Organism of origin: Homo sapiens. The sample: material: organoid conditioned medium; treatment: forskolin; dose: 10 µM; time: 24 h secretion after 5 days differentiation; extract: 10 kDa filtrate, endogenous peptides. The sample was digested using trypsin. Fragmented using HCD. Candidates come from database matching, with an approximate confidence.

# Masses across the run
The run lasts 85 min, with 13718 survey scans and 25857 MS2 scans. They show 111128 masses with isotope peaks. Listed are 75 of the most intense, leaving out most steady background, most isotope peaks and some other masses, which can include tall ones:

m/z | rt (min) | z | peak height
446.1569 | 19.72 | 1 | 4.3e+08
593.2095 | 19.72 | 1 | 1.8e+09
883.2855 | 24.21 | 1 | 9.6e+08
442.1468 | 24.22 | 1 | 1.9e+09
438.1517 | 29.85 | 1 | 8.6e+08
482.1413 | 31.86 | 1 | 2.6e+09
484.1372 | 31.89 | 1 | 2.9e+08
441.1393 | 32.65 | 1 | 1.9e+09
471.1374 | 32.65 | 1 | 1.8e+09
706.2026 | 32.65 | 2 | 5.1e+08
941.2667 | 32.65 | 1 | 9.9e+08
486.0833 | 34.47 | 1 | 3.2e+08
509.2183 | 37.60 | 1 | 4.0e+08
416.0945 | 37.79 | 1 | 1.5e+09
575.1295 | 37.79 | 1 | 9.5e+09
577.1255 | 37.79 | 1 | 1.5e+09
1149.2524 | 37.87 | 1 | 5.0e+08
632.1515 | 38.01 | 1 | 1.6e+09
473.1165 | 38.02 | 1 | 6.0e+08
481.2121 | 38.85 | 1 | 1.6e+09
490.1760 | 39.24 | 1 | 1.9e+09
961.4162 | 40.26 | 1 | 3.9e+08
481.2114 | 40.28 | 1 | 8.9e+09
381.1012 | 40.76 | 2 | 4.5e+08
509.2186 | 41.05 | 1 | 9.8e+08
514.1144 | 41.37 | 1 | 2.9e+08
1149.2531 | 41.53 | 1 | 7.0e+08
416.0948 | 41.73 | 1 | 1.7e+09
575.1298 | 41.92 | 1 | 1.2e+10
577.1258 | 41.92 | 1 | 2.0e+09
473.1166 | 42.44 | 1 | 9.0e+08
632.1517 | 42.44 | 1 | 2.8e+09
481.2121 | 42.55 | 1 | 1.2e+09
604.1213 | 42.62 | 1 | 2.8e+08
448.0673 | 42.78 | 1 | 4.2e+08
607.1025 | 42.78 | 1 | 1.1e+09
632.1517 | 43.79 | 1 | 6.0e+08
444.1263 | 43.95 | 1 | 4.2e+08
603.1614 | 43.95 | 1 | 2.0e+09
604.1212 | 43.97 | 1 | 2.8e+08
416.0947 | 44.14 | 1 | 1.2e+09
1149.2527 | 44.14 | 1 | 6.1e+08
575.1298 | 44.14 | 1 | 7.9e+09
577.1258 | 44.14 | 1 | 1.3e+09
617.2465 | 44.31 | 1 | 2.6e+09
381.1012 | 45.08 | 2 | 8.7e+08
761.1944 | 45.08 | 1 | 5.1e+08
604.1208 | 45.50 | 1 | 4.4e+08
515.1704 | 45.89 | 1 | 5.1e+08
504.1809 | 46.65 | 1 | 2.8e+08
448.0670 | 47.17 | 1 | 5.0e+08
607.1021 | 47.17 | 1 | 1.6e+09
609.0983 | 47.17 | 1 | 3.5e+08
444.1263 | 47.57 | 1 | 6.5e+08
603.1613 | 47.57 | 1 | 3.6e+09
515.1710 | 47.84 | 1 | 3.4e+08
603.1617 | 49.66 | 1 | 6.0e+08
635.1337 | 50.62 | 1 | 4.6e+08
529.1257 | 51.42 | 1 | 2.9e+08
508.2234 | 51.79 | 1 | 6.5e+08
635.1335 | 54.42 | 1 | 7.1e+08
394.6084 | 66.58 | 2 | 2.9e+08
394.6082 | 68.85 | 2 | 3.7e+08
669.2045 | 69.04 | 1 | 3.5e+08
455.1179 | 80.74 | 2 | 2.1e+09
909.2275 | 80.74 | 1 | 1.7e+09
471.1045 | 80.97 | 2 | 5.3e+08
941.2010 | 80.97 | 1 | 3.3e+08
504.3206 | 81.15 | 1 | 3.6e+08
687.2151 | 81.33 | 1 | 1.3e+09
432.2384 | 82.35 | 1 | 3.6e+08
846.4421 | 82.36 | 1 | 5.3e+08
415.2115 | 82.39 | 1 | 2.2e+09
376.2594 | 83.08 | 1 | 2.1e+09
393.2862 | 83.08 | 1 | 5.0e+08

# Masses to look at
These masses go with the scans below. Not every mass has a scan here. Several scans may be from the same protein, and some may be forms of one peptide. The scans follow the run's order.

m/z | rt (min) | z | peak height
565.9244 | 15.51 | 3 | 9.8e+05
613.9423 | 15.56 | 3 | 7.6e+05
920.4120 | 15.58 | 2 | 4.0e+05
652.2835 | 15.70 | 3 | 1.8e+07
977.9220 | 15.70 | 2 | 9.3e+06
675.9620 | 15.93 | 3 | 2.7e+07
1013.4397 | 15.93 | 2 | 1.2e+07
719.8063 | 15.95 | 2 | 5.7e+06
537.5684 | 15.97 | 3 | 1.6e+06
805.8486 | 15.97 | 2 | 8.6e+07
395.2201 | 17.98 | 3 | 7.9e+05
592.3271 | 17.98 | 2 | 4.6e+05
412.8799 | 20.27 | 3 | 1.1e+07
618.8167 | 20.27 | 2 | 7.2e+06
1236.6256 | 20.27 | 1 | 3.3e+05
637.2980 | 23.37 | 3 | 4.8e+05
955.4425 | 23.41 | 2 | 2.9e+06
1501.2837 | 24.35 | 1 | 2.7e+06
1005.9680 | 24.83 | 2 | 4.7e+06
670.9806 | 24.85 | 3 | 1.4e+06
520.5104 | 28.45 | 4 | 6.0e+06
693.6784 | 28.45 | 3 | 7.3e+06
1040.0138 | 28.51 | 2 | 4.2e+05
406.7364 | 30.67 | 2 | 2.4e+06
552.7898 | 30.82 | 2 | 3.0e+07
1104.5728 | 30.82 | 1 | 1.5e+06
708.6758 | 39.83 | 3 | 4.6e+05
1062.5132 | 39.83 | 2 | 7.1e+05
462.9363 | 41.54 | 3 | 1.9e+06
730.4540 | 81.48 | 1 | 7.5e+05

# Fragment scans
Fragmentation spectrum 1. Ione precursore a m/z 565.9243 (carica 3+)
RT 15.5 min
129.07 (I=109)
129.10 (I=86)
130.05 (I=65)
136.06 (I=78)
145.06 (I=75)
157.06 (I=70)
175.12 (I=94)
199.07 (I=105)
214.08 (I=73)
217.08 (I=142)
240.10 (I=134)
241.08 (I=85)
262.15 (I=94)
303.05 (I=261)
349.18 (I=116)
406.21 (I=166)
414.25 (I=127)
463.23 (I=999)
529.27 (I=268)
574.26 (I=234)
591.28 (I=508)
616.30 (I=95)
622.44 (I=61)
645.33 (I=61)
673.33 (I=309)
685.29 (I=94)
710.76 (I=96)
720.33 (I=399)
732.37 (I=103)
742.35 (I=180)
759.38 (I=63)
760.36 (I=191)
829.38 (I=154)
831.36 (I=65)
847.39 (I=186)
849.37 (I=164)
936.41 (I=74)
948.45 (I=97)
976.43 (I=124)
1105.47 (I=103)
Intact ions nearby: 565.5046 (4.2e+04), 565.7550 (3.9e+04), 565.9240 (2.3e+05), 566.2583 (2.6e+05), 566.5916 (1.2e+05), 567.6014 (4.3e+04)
Putative peptide: RASVDSGSSEEQGGSSR
Match confidence: 99%
Assigned peaks:
ion	m/z
int SG	145.06
y1	175.12
int SE-H2O	199.07
int SE	217.08
y2	262.15
y3	349.18
y4	406.21
b4	414.25
y5	463.23
b5	529.27
y6-NH3	574.26
y6	591.28
b6	616.30
a7	645.33
b7	673.33
y7	720.33
a8	732.37
b8-H2O	742.35
b8	760.36
b9-H2O	829.38
y8-H2O	831.36
b9	847.39
y8	849.37
y9	936.41
b10	976.43
b11	1105.47

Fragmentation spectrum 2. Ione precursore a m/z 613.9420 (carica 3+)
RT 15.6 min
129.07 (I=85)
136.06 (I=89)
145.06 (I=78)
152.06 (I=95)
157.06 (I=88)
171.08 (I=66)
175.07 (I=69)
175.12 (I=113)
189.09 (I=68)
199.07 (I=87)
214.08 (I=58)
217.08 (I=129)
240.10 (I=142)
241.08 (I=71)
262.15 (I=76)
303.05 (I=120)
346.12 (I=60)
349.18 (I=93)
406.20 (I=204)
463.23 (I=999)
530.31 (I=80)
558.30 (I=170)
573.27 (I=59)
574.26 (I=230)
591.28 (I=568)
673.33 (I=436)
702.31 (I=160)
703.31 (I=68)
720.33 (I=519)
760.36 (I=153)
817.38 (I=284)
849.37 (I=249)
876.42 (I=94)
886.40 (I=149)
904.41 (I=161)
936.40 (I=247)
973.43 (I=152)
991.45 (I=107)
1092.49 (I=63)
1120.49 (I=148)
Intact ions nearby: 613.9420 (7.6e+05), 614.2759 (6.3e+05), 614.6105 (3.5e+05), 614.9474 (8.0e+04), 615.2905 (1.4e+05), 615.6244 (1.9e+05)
Compared with scan 1, the neutral mass is about 144.05 Da heavier. Shared peaks include scan 1's y2, y3, y4, y5, y6, y7, y8 and y9. Moved by the same mass: that scan's b4 to 558.30 (b6 here), b5 to 673.33 (b7 here), b6 to 760.36 (b8 here), b7 to 817.38 (b9 here), b8 to 904.41 (b10 here).
Putative peptide: GSRASVDSGSSEEQGGSSR
Match confidence: 99%
Assigned peaks:
ion	m/z
b2	145.06
int SS-H2O	157.06
int SS	175.07
y1	175.12
int SE-CO	189.09
int SE-H2O	199.07
int SE	217.08
y2	262.15
int SEE	346.12
y3	349.18
y4	406.20
y5	463.23
a6	530.31
b6	558.30
y6-H2O	573.27
y6-NH3	574.26
y6	591.28
b7	673.33
y7-H2O	702.31
y7-NH3	703.31
y7	720.33
b8	760.36
b9	817.38
y8	849.37
a10	876.42
b10-H2O	886.40
b10	904.41
y9	936.40
b11-H2O	973.43
b11	991.45
a12	1092.49
b12	1120.49

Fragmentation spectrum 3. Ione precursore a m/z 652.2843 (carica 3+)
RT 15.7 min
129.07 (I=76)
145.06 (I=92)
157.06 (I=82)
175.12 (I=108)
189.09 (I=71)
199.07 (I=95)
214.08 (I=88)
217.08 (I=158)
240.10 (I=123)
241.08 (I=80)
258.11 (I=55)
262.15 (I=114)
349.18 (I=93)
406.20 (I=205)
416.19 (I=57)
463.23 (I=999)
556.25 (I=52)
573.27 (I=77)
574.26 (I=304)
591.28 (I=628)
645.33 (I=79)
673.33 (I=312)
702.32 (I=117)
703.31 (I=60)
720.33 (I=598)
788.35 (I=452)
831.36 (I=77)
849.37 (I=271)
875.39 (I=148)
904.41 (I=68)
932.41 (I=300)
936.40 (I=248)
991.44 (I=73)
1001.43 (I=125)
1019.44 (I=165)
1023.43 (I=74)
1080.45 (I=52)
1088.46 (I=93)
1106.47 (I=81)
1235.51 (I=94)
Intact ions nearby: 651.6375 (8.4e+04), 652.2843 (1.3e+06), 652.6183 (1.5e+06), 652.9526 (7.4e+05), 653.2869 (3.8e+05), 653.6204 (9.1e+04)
Compared with scan 2, the neutral mass is about 115.03 Da heavier. The peaks in common include that scan's y2, y3, y4, y5, y6, y7, y8 and y9. Moved by the same mass: that scan's b6 to 673.33 (b7 here), b7 to 788.35 (b8 here), b8 to 875.39 (b9 here), b9 to 932.41 (b10 here), b10 to 1019.44 (b11 here).
Putative peptide: DGSRASVDSGSSEEQGGSSR
Match confidence: 99%
Assigned peaks:
ion	m/z
a2	145.06
y1	175.12
int SE-CO	189.09
int SE-H2O	199.07
int SE	217.08
int EQ-H2O	240.10
int EQ	258.11
y2	262.15
y3	349.18
y4	406.20
b4	416.19
y5	463.23
b6-H2O	556.25
y6-H2O	573.27
b6	574.26
y6	591.28
a7	645.33
b7	673.33
y7-H2O	702.32
y7	720.33
b8	788.35
y8-H2O	831.36
y8	849.37
b9	875.39
a10	904.41
b10	932.41
y9	936.40
a11	991.44
b11-H2O	1001.43
b11	1019.44
y10	1023.43
y11	1080.45
b12-H2O	1088.46
b12	1106.47
b13	1235.51

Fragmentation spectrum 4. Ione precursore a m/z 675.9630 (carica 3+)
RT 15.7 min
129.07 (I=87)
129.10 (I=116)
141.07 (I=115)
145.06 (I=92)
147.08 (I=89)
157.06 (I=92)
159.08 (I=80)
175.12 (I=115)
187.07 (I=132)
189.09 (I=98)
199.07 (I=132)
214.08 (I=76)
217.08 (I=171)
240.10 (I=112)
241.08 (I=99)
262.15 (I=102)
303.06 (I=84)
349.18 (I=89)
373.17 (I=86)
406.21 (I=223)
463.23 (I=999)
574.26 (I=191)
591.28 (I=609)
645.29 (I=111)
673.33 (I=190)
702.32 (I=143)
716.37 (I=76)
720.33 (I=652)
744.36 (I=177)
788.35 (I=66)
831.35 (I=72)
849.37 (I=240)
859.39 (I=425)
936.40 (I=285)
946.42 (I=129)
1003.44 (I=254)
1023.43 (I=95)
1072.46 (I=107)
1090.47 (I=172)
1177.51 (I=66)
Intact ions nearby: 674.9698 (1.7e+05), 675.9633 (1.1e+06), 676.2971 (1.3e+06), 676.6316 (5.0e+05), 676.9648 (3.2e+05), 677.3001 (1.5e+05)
Against scan 3, this peptide measures about 71.04 Da heavier. The peaks in common include scan 3's y3, y4, y5, y6, y7, y8, y9 and y10. Shifted by that mass: scan 3's b6 to 645.29 (b7 here), b7 to 744.36 (b8 here), b8 to 859.39 (b9 here), b9 to 946.42 (b10 here), b10 to 1003.44 (b11 here).
Putative peptide: ADGSRASVDSGSSEEQGGSSR
Match confidence: 99%
Assigned peaks:
ion	m/z
int GS	145.06
a2	159.08
y1	175.12
b2	187.07
int SE-CO	189.09
int SE-H2O	199.07
int SE	217.08
y2	262.15
y3	349.18
int ASVD	373.17
y4	406.21
y5	463.23
y6-NH3	574.26
y6	591.28
b7	645.29
y7-H2O	702.32
a8	716.37
y7	720.33
b8	744.36
y8-H2O	831.35
y8	849.37
b9	859.39
y9	936.40
b10	946.42
b11	1003.44
y10	1023.43
b12-H2O	1072.46
b12	1090.47
b13	1177.51

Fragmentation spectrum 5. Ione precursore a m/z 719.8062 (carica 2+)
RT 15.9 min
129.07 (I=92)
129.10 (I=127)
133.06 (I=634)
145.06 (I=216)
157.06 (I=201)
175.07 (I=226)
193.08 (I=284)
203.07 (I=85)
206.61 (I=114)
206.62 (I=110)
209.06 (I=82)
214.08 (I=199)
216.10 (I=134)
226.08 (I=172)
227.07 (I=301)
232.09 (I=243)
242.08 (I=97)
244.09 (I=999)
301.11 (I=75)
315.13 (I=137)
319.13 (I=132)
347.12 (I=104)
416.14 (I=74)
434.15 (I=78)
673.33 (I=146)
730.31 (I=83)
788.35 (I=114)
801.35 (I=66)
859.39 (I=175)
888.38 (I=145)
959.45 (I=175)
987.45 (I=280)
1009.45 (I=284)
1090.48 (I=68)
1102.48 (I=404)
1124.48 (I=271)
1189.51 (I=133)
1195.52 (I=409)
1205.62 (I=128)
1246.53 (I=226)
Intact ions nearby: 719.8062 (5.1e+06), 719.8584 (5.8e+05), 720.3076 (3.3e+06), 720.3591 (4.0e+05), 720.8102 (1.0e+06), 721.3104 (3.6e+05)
Putative peptide: DQADGSRASVDSGSS
Match confidence: 99%
Assigned peaks:
ion	m/z
int GS	145.06
y2-H2O	175.07
y2	193.08
int DS	203.07
a2	216.10
b2-H2O	226.08
b2-NH3	227.07
y3-H2O	232.09
b2	244.09
b3	315.13
y4-H2O	319.13
int DSGS	347.12
y5-H2O	434.15
b7	730.31
b8	801.35
b9	888.38
a10	959.45
b10	987.45
y11	1009.45
b11	1102.48
y12	1124.48
b12	1189.51
y13	1195.52
b13	1246.53

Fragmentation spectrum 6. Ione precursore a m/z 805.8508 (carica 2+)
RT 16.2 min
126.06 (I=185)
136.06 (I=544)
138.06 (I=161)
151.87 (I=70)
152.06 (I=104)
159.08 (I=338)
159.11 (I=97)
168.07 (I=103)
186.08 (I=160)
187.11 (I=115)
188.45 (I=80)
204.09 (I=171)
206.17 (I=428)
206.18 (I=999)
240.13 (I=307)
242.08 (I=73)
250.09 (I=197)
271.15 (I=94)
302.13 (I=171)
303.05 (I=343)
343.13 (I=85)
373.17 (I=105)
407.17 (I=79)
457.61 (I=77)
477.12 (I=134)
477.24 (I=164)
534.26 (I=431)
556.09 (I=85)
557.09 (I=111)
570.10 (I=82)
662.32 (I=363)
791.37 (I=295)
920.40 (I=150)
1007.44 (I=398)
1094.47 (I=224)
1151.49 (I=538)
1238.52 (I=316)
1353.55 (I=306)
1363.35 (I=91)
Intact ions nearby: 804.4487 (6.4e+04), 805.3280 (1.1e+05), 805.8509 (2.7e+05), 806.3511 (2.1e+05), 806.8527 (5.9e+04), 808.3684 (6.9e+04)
Putative peptide: ASVDSGSSEEQGGSSRA
Match confidence: 99%
Assigned peaks:
ion	m/z
b2	159.08
int SV-CO	159.11
int SV	187.11
b3-H2O	240.13
int SVD	302.13
b4	373.17
y5	477.24
y6	534.26
y7	662.32
y8	791.37
y9	920.40
y10	1007.44
y11	1094.47
y12	1151.49
y13	1238.52
y14	1353.55

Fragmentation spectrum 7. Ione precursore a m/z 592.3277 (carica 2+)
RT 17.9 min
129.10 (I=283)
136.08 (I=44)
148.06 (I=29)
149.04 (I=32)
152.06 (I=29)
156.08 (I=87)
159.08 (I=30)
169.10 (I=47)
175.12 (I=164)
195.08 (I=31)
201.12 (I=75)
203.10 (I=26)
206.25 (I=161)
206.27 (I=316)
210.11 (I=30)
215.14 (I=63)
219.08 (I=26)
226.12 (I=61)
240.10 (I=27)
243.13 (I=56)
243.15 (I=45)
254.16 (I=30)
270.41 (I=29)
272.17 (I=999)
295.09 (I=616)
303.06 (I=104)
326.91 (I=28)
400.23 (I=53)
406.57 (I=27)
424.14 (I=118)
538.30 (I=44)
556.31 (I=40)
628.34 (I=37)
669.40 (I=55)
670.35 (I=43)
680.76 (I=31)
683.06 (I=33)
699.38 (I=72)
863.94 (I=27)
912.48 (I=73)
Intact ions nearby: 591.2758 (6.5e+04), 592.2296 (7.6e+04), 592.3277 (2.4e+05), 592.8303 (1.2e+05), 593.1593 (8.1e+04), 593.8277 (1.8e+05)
Putative peptide: IENKAIQDPR
Match confidence: 99%
Assigned peaks:
ion	m/z
y1	175.12
a2	215.14
b2	243.13
y2-H2O	254.16
y2	272.17
b5-H2O	538.30
b5	556.31
y5	628.34
b6	669.40
y6	699.38
b8	912.48

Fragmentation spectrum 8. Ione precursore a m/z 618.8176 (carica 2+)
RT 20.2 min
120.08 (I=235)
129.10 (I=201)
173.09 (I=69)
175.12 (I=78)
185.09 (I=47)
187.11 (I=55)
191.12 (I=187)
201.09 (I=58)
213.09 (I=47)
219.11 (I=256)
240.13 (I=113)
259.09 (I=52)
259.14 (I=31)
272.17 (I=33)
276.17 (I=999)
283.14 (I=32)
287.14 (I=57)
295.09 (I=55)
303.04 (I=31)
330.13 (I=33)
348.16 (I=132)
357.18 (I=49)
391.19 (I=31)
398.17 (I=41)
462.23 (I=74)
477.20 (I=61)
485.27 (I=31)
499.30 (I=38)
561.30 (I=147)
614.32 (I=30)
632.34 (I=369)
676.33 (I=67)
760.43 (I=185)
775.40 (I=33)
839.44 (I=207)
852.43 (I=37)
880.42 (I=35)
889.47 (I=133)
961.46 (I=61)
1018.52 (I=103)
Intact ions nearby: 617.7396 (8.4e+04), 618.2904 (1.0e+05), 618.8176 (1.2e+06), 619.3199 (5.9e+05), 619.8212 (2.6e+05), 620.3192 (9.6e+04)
Putative peptide: FAEEKAVADTR
Match confidence: 99%
Assigned peaks:
ion	m/z
immonium F	120.08
int AE-CO	173.09
y1	175.12
a2	191.12
int AE	201.09
b2	219.11
int EE	259.09
y2-NH3	259.14
y2	276.17
int AEE	330.13
b3	348.16
int AVAD	357.18
y3	391.19
y4	462.23
b4	477.20
y5	561.30
y6-H2O	614.32
y6	632.34
b6	676.33
y7	760.43
b7	775.40
y8	889.47
b9	961.46
y9	1018.52

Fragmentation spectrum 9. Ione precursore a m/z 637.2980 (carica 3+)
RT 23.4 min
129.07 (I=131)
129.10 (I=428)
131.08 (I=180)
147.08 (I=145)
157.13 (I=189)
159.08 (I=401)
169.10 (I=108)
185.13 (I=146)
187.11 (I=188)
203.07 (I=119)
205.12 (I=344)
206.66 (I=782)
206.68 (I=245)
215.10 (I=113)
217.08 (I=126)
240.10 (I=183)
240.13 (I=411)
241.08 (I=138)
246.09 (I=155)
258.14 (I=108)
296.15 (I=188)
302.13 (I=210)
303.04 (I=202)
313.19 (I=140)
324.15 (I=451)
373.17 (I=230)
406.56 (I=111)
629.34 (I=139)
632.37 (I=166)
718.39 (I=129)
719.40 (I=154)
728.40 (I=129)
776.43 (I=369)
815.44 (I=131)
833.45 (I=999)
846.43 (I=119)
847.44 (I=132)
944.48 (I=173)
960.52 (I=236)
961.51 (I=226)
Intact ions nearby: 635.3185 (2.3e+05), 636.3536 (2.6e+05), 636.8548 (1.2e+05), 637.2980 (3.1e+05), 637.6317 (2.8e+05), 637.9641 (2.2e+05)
Compared with scan 6, the neutral mass is about 299.19 Da heavier. The peaks in common include that scan's b2 and b4. Shifted by that mass: scan 6's y5 to 776.43 (y8 here), y6 to 833.45 (y9 here), y7 to 961.51 (y10 here).
Putative peptide: ASVDSGSSEEQGGSSRALVS
Match confidence: 90%
Assigned peaks:
ion	m/z
a2	131.08
int AL-CO	157.13
b2	159.08
int AL	185.13
y2-H2O	187.11
int DS	203.07
y2	205.12
int VD	215.10
int SE	217.08
b3-H2O	240.13
b3	258.14
int SVD	302.13
b4	373.17
y6	632.37
y7	719.40
y8	776.43
y9-H2O	815.44
y9	833.45
y10-NH3	944.48
y10	961.51

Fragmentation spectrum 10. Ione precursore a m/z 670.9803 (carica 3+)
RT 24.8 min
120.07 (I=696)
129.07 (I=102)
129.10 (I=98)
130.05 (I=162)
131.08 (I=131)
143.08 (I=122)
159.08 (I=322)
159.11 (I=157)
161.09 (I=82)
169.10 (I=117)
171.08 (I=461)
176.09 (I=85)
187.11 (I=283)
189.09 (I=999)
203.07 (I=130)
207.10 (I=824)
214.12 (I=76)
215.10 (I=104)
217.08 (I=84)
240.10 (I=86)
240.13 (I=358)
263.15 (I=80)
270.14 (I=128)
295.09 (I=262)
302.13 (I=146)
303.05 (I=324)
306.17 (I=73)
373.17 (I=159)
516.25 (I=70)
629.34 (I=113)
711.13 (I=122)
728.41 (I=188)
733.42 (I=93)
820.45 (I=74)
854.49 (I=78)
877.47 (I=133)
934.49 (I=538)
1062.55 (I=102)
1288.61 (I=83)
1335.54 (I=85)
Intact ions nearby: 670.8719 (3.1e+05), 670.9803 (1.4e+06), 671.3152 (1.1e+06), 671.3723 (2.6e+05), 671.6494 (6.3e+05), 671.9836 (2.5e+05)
Relative to scan 9, this peptide measures about 101.05 Da heavier. The peaks in common include scan 9's b2 and b4. Moved by the same mass: scan 9's y2 to 306.17 (y3 here), y6 to 733.42 (y7 here), y7 to 820.45 (y8 here), y8 to 877.47 (y9 here), y9 to 934.49 (y10 here).
Putative peptide: ASVDSGSSEEQGGSSRALVST
Match confidence: 99%
Assigned peaks:
ion	m/z
y1	120.07
a2	131.08
b2	159.08
int SV-CO	159.11
int SV-H2O	169.10
int SV	187.11
y2-H2O	189.09
int DS	203.07
y2	207.10
int VD	215.10
int SE	217.08
b3-H2O	240.13
int SVD	302.13
y3	306.17
b4	373.17
y7	733.42
y8	820.45
y9	877.47
y10	934.49
y11	1062.55

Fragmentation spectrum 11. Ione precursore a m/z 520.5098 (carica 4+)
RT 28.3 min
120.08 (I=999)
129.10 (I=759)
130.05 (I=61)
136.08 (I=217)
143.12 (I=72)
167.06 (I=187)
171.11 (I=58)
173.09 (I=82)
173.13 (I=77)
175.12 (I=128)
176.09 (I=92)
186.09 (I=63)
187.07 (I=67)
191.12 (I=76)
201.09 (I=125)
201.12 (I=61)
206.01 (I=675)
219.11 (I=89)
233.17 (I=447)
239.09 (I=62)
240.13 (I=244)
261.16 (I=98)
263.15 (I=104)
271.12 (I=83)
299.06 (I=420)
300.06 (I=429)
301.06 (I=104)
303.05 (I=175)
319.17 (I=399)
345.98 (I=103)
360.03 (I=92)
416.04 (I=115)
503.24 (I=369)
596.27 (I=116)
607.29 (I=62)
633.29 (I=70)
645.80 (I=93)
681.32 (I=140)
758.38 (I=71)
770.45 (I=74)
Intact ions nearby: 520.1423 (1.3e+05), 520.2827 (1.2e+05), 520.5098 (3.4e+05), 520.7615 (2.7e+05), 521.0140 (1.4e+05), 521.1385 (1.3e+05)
Putative peptide: LFAEEKAVADTRDQADGSR
Match confidence: 90%
Assigned peaks:
ion	m/z
immonium F	120.08
y1	175.12
a2	233.17
b2	261.16
y3	319.17
y9(2+)	503.24
y11(2+)	596.27
y6	633.29
y12(2+)	645.80
y13(2+)	681.32

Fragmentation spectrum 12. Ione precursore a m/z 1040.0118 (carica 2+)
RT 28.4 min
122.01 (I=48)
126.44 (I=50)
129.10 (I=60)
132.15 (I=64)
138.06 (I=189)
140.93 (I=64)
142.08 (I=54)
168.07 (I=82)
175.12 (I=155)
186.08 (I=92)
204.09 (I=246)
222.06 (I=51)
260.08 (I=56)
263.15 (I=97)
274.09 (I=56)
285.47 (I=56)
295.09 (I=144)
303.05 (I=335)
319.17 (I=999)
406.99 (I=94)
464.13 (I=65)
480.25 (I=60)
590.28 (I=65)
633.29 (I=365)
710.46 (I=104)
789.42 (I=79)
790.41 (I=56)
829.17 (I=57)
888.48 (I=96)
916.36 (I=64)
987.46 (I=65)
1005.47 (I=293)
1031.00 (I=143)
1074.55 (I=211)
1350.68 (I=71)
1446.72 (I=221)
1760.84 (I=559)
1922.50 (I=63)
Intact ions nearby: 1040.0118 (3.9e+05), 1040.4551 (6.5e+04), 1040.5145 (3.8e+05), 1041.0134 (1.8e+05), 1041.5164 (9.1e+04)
Same neutral mass as scan 11, in a different charge state and at about the same time. Shared peaks include that scan's y1, y3 and y6.
Putative peptide: LFAEEKAVADTRDQADGSR
Match confidence: 90%
Assigned peaks:
ion	m/z
y1	175.12
y3	319.17
b5	590.28
y6	633.29
b7	789.42
b8	888.48
y9-H2O	987.46
y9	1005.47
prec-H2O(2+)	1031.00
b10	1074.55
b13	1446.72
b16	1760.84

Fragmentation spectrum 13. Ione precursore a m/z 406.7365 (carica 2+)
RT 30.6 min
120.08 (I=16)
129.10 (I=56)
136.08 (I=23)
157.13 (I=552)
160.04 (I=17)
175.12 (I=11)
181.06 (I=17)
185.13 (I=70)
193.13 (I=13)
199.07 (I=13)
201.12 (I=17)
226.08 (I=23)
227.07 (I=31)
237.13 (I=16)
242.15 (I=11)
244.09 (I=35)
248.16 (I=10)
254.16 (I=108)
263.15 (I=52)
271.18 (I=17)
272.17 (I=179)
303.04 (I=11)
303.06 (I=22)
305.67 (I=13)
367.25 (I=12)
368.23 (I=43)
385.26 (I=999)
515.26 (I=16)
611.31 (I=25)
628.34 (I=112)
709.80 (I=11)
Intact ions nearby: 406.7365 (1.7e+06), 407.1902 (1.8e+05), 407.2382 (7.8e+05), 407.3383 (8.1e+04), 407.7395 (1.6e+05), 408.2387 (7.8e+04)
Putative peptide: no reliable match

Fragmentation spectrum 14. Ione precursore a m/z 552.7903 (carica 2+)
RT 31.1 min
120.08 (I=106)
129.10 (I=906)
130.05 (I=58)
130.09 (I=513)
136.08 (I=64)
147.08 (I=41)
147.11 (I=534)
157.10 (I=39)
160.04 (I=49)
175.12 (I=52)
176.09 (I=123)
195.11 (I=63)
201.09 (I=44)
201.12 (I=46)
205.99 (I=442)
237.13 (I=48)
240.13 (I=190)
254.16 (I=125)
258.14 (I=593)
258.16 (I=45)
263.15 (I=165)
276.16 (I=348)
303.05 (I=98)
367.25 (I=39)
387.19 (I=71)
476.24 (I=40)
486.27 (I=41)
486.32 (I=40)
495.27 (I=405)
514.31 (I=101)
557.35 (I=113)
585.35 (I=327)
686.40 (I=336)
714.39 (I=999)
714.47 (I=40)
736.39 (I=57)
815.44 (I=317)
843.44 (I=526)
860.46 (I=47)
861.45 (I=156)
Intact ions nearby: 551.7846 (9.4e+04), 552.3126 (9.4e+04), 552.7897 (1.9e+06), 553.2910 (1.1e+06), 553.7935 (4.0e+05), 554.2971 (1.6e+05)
Putative peptide: DPRLFAEEK
Match confidence: 99%
Assigned peaks:
ion	m/z
immonium F	120.08
y1-H2O	129.10
y1-NH3	130.09
y1	147.11
y2-H2O	258.14
y2	276.16
int PRL	367.25
y3-H2O	387.19
y4	476.24
y8-H2O(2+)	486.27
y8(2+)	495.27
int PRLF	514.31
int PRLFA	585.35
int PRLFAE	714.39
y6	736.39

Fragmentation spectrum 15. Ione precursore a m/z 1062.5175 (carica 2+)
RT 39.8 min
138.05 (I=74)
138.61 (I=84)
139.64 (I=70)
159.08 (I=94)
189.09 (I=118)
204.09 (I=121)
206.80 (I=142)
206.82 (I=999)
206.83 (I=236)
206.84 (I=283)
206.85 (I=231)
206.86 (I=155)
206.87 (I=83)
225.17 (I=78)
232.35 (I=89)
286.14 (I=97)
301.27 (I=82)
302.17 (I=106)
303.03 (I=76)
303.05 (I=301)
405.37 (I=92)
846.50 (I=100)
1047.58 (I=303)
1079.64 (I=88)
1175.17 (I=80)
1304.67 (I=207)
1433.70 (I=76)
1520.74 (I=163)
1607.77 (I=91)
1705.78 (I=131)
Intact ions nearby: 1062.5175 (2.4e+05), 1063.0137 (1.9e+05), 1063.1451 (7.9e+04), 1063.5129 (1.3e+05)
Compared with scan 6, this peptide measures about 513.33 Da heavier. Shared peaks include scan 6's b2. Moved by the same mass: scan 6's y6 to 1047.58 (y11 here), y8 to 1304.67 (y13 here), y10 to 1520.74 (y15 here), y11 to 1607.77 (y16 here).
Putative peptide: ASVDSGSSEEQGGSSRALVSTL
Match confidence: 90%
Assigned peaks:
ion	m/z
b2	159.08
y3-H2O	302.17
y8	846.50
y11	1047.58
y13	1304.67
y14	1433.70
y15	1520.74
y16	1607.77
b18	1705.78

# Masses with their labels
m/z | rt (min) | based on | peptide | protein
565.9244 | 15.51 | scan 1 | RASVDSGSSEEQGGSSR | PIGR
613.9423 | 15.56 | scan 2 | GSRASVDSGSSEEQGGSSR | PIGR
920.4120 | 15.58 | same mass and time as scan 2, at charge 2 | GSRASVDSGSSEEQGGSSR | PIGR
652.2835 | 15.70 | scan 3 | DGSRASVDSGSSEEQGGSSR | PIGR
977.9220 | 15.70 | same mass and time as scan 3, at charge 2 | DGSRASVDSGSSEEQGGSSR | PIGR
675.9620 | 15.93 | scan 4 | ADGSRASVDSGSSEEQGGSSR | PIGR
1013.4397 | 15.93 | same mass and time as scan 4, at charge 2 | ADGSRASVDSGSSEEQGGSSR | PIGR
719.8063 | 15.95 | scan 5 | DQADGSRASVDSGSS | PIGR
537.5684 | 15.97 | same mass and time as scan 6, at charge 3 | ASVDSGSSEEQGGSSRA | PIGR
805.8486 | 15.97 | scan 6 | ASVDSGSSEEQGGSSRA | PIGR
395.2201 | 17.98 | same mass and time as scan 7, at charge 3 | IENKAIQDPR | PIGR
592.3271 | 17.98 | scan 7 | IENKAIQDPR | PIGR
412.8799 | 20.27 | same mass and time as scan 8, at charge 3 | FAEEKAVADTR | PIGR
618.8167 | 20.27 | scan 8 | FAEEKAVADTR | PIGR
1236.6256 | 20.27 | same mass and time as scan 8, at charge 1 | FAEEKAVADTR | PIGR
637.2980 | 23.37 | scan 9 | ASVDSGSSEEQGGSSRALVS | PIGR
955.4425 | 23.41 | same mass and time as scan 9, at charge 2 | ASVDSGSSEEQGGSSRALVS | PIGR
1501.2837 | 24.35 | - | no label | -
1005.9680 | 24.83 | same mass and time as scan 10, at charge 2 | ASVDSGSSEEQGGSSRALVST | PIGR
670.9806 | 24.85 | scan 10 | ASVDSGSSEEQGGSSRALVST | PIGR
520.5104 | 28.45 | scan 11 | LFAEEKAVADTRDQADGSR | PIGR
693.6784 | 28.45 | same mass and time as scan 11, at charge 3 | LFAEEKAVADTRDQADGSR | PIGR
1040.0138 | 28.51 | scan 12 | LFAEEKAVADTRDQADGSR | PIGR
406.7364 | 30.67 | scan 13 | no label | -
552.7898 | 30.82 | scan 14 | DPRLFAEEK | PIGR
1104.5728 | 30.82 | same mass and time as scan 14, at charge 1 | DPRLFAEEK | PIGR
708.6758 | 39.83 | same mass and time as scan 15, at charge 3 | ASVDSGSSEEQGGSSRALVSTL | PIGR
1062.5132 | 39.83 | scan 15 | ASVDSGSSEEQGGSSRALVSTL | PIGR
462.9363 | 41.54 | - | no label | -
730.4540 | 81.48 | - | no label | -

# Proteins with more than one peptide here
- Scans 1, 2, 3, 4, 5, 6, 7, 8, 9, 10, 11, 12, 14 and 15: 13 peptides of Polymeric immunoglobulin receptor (PIGR, P01833). These scans cover residues 594-644 of its 764 residues.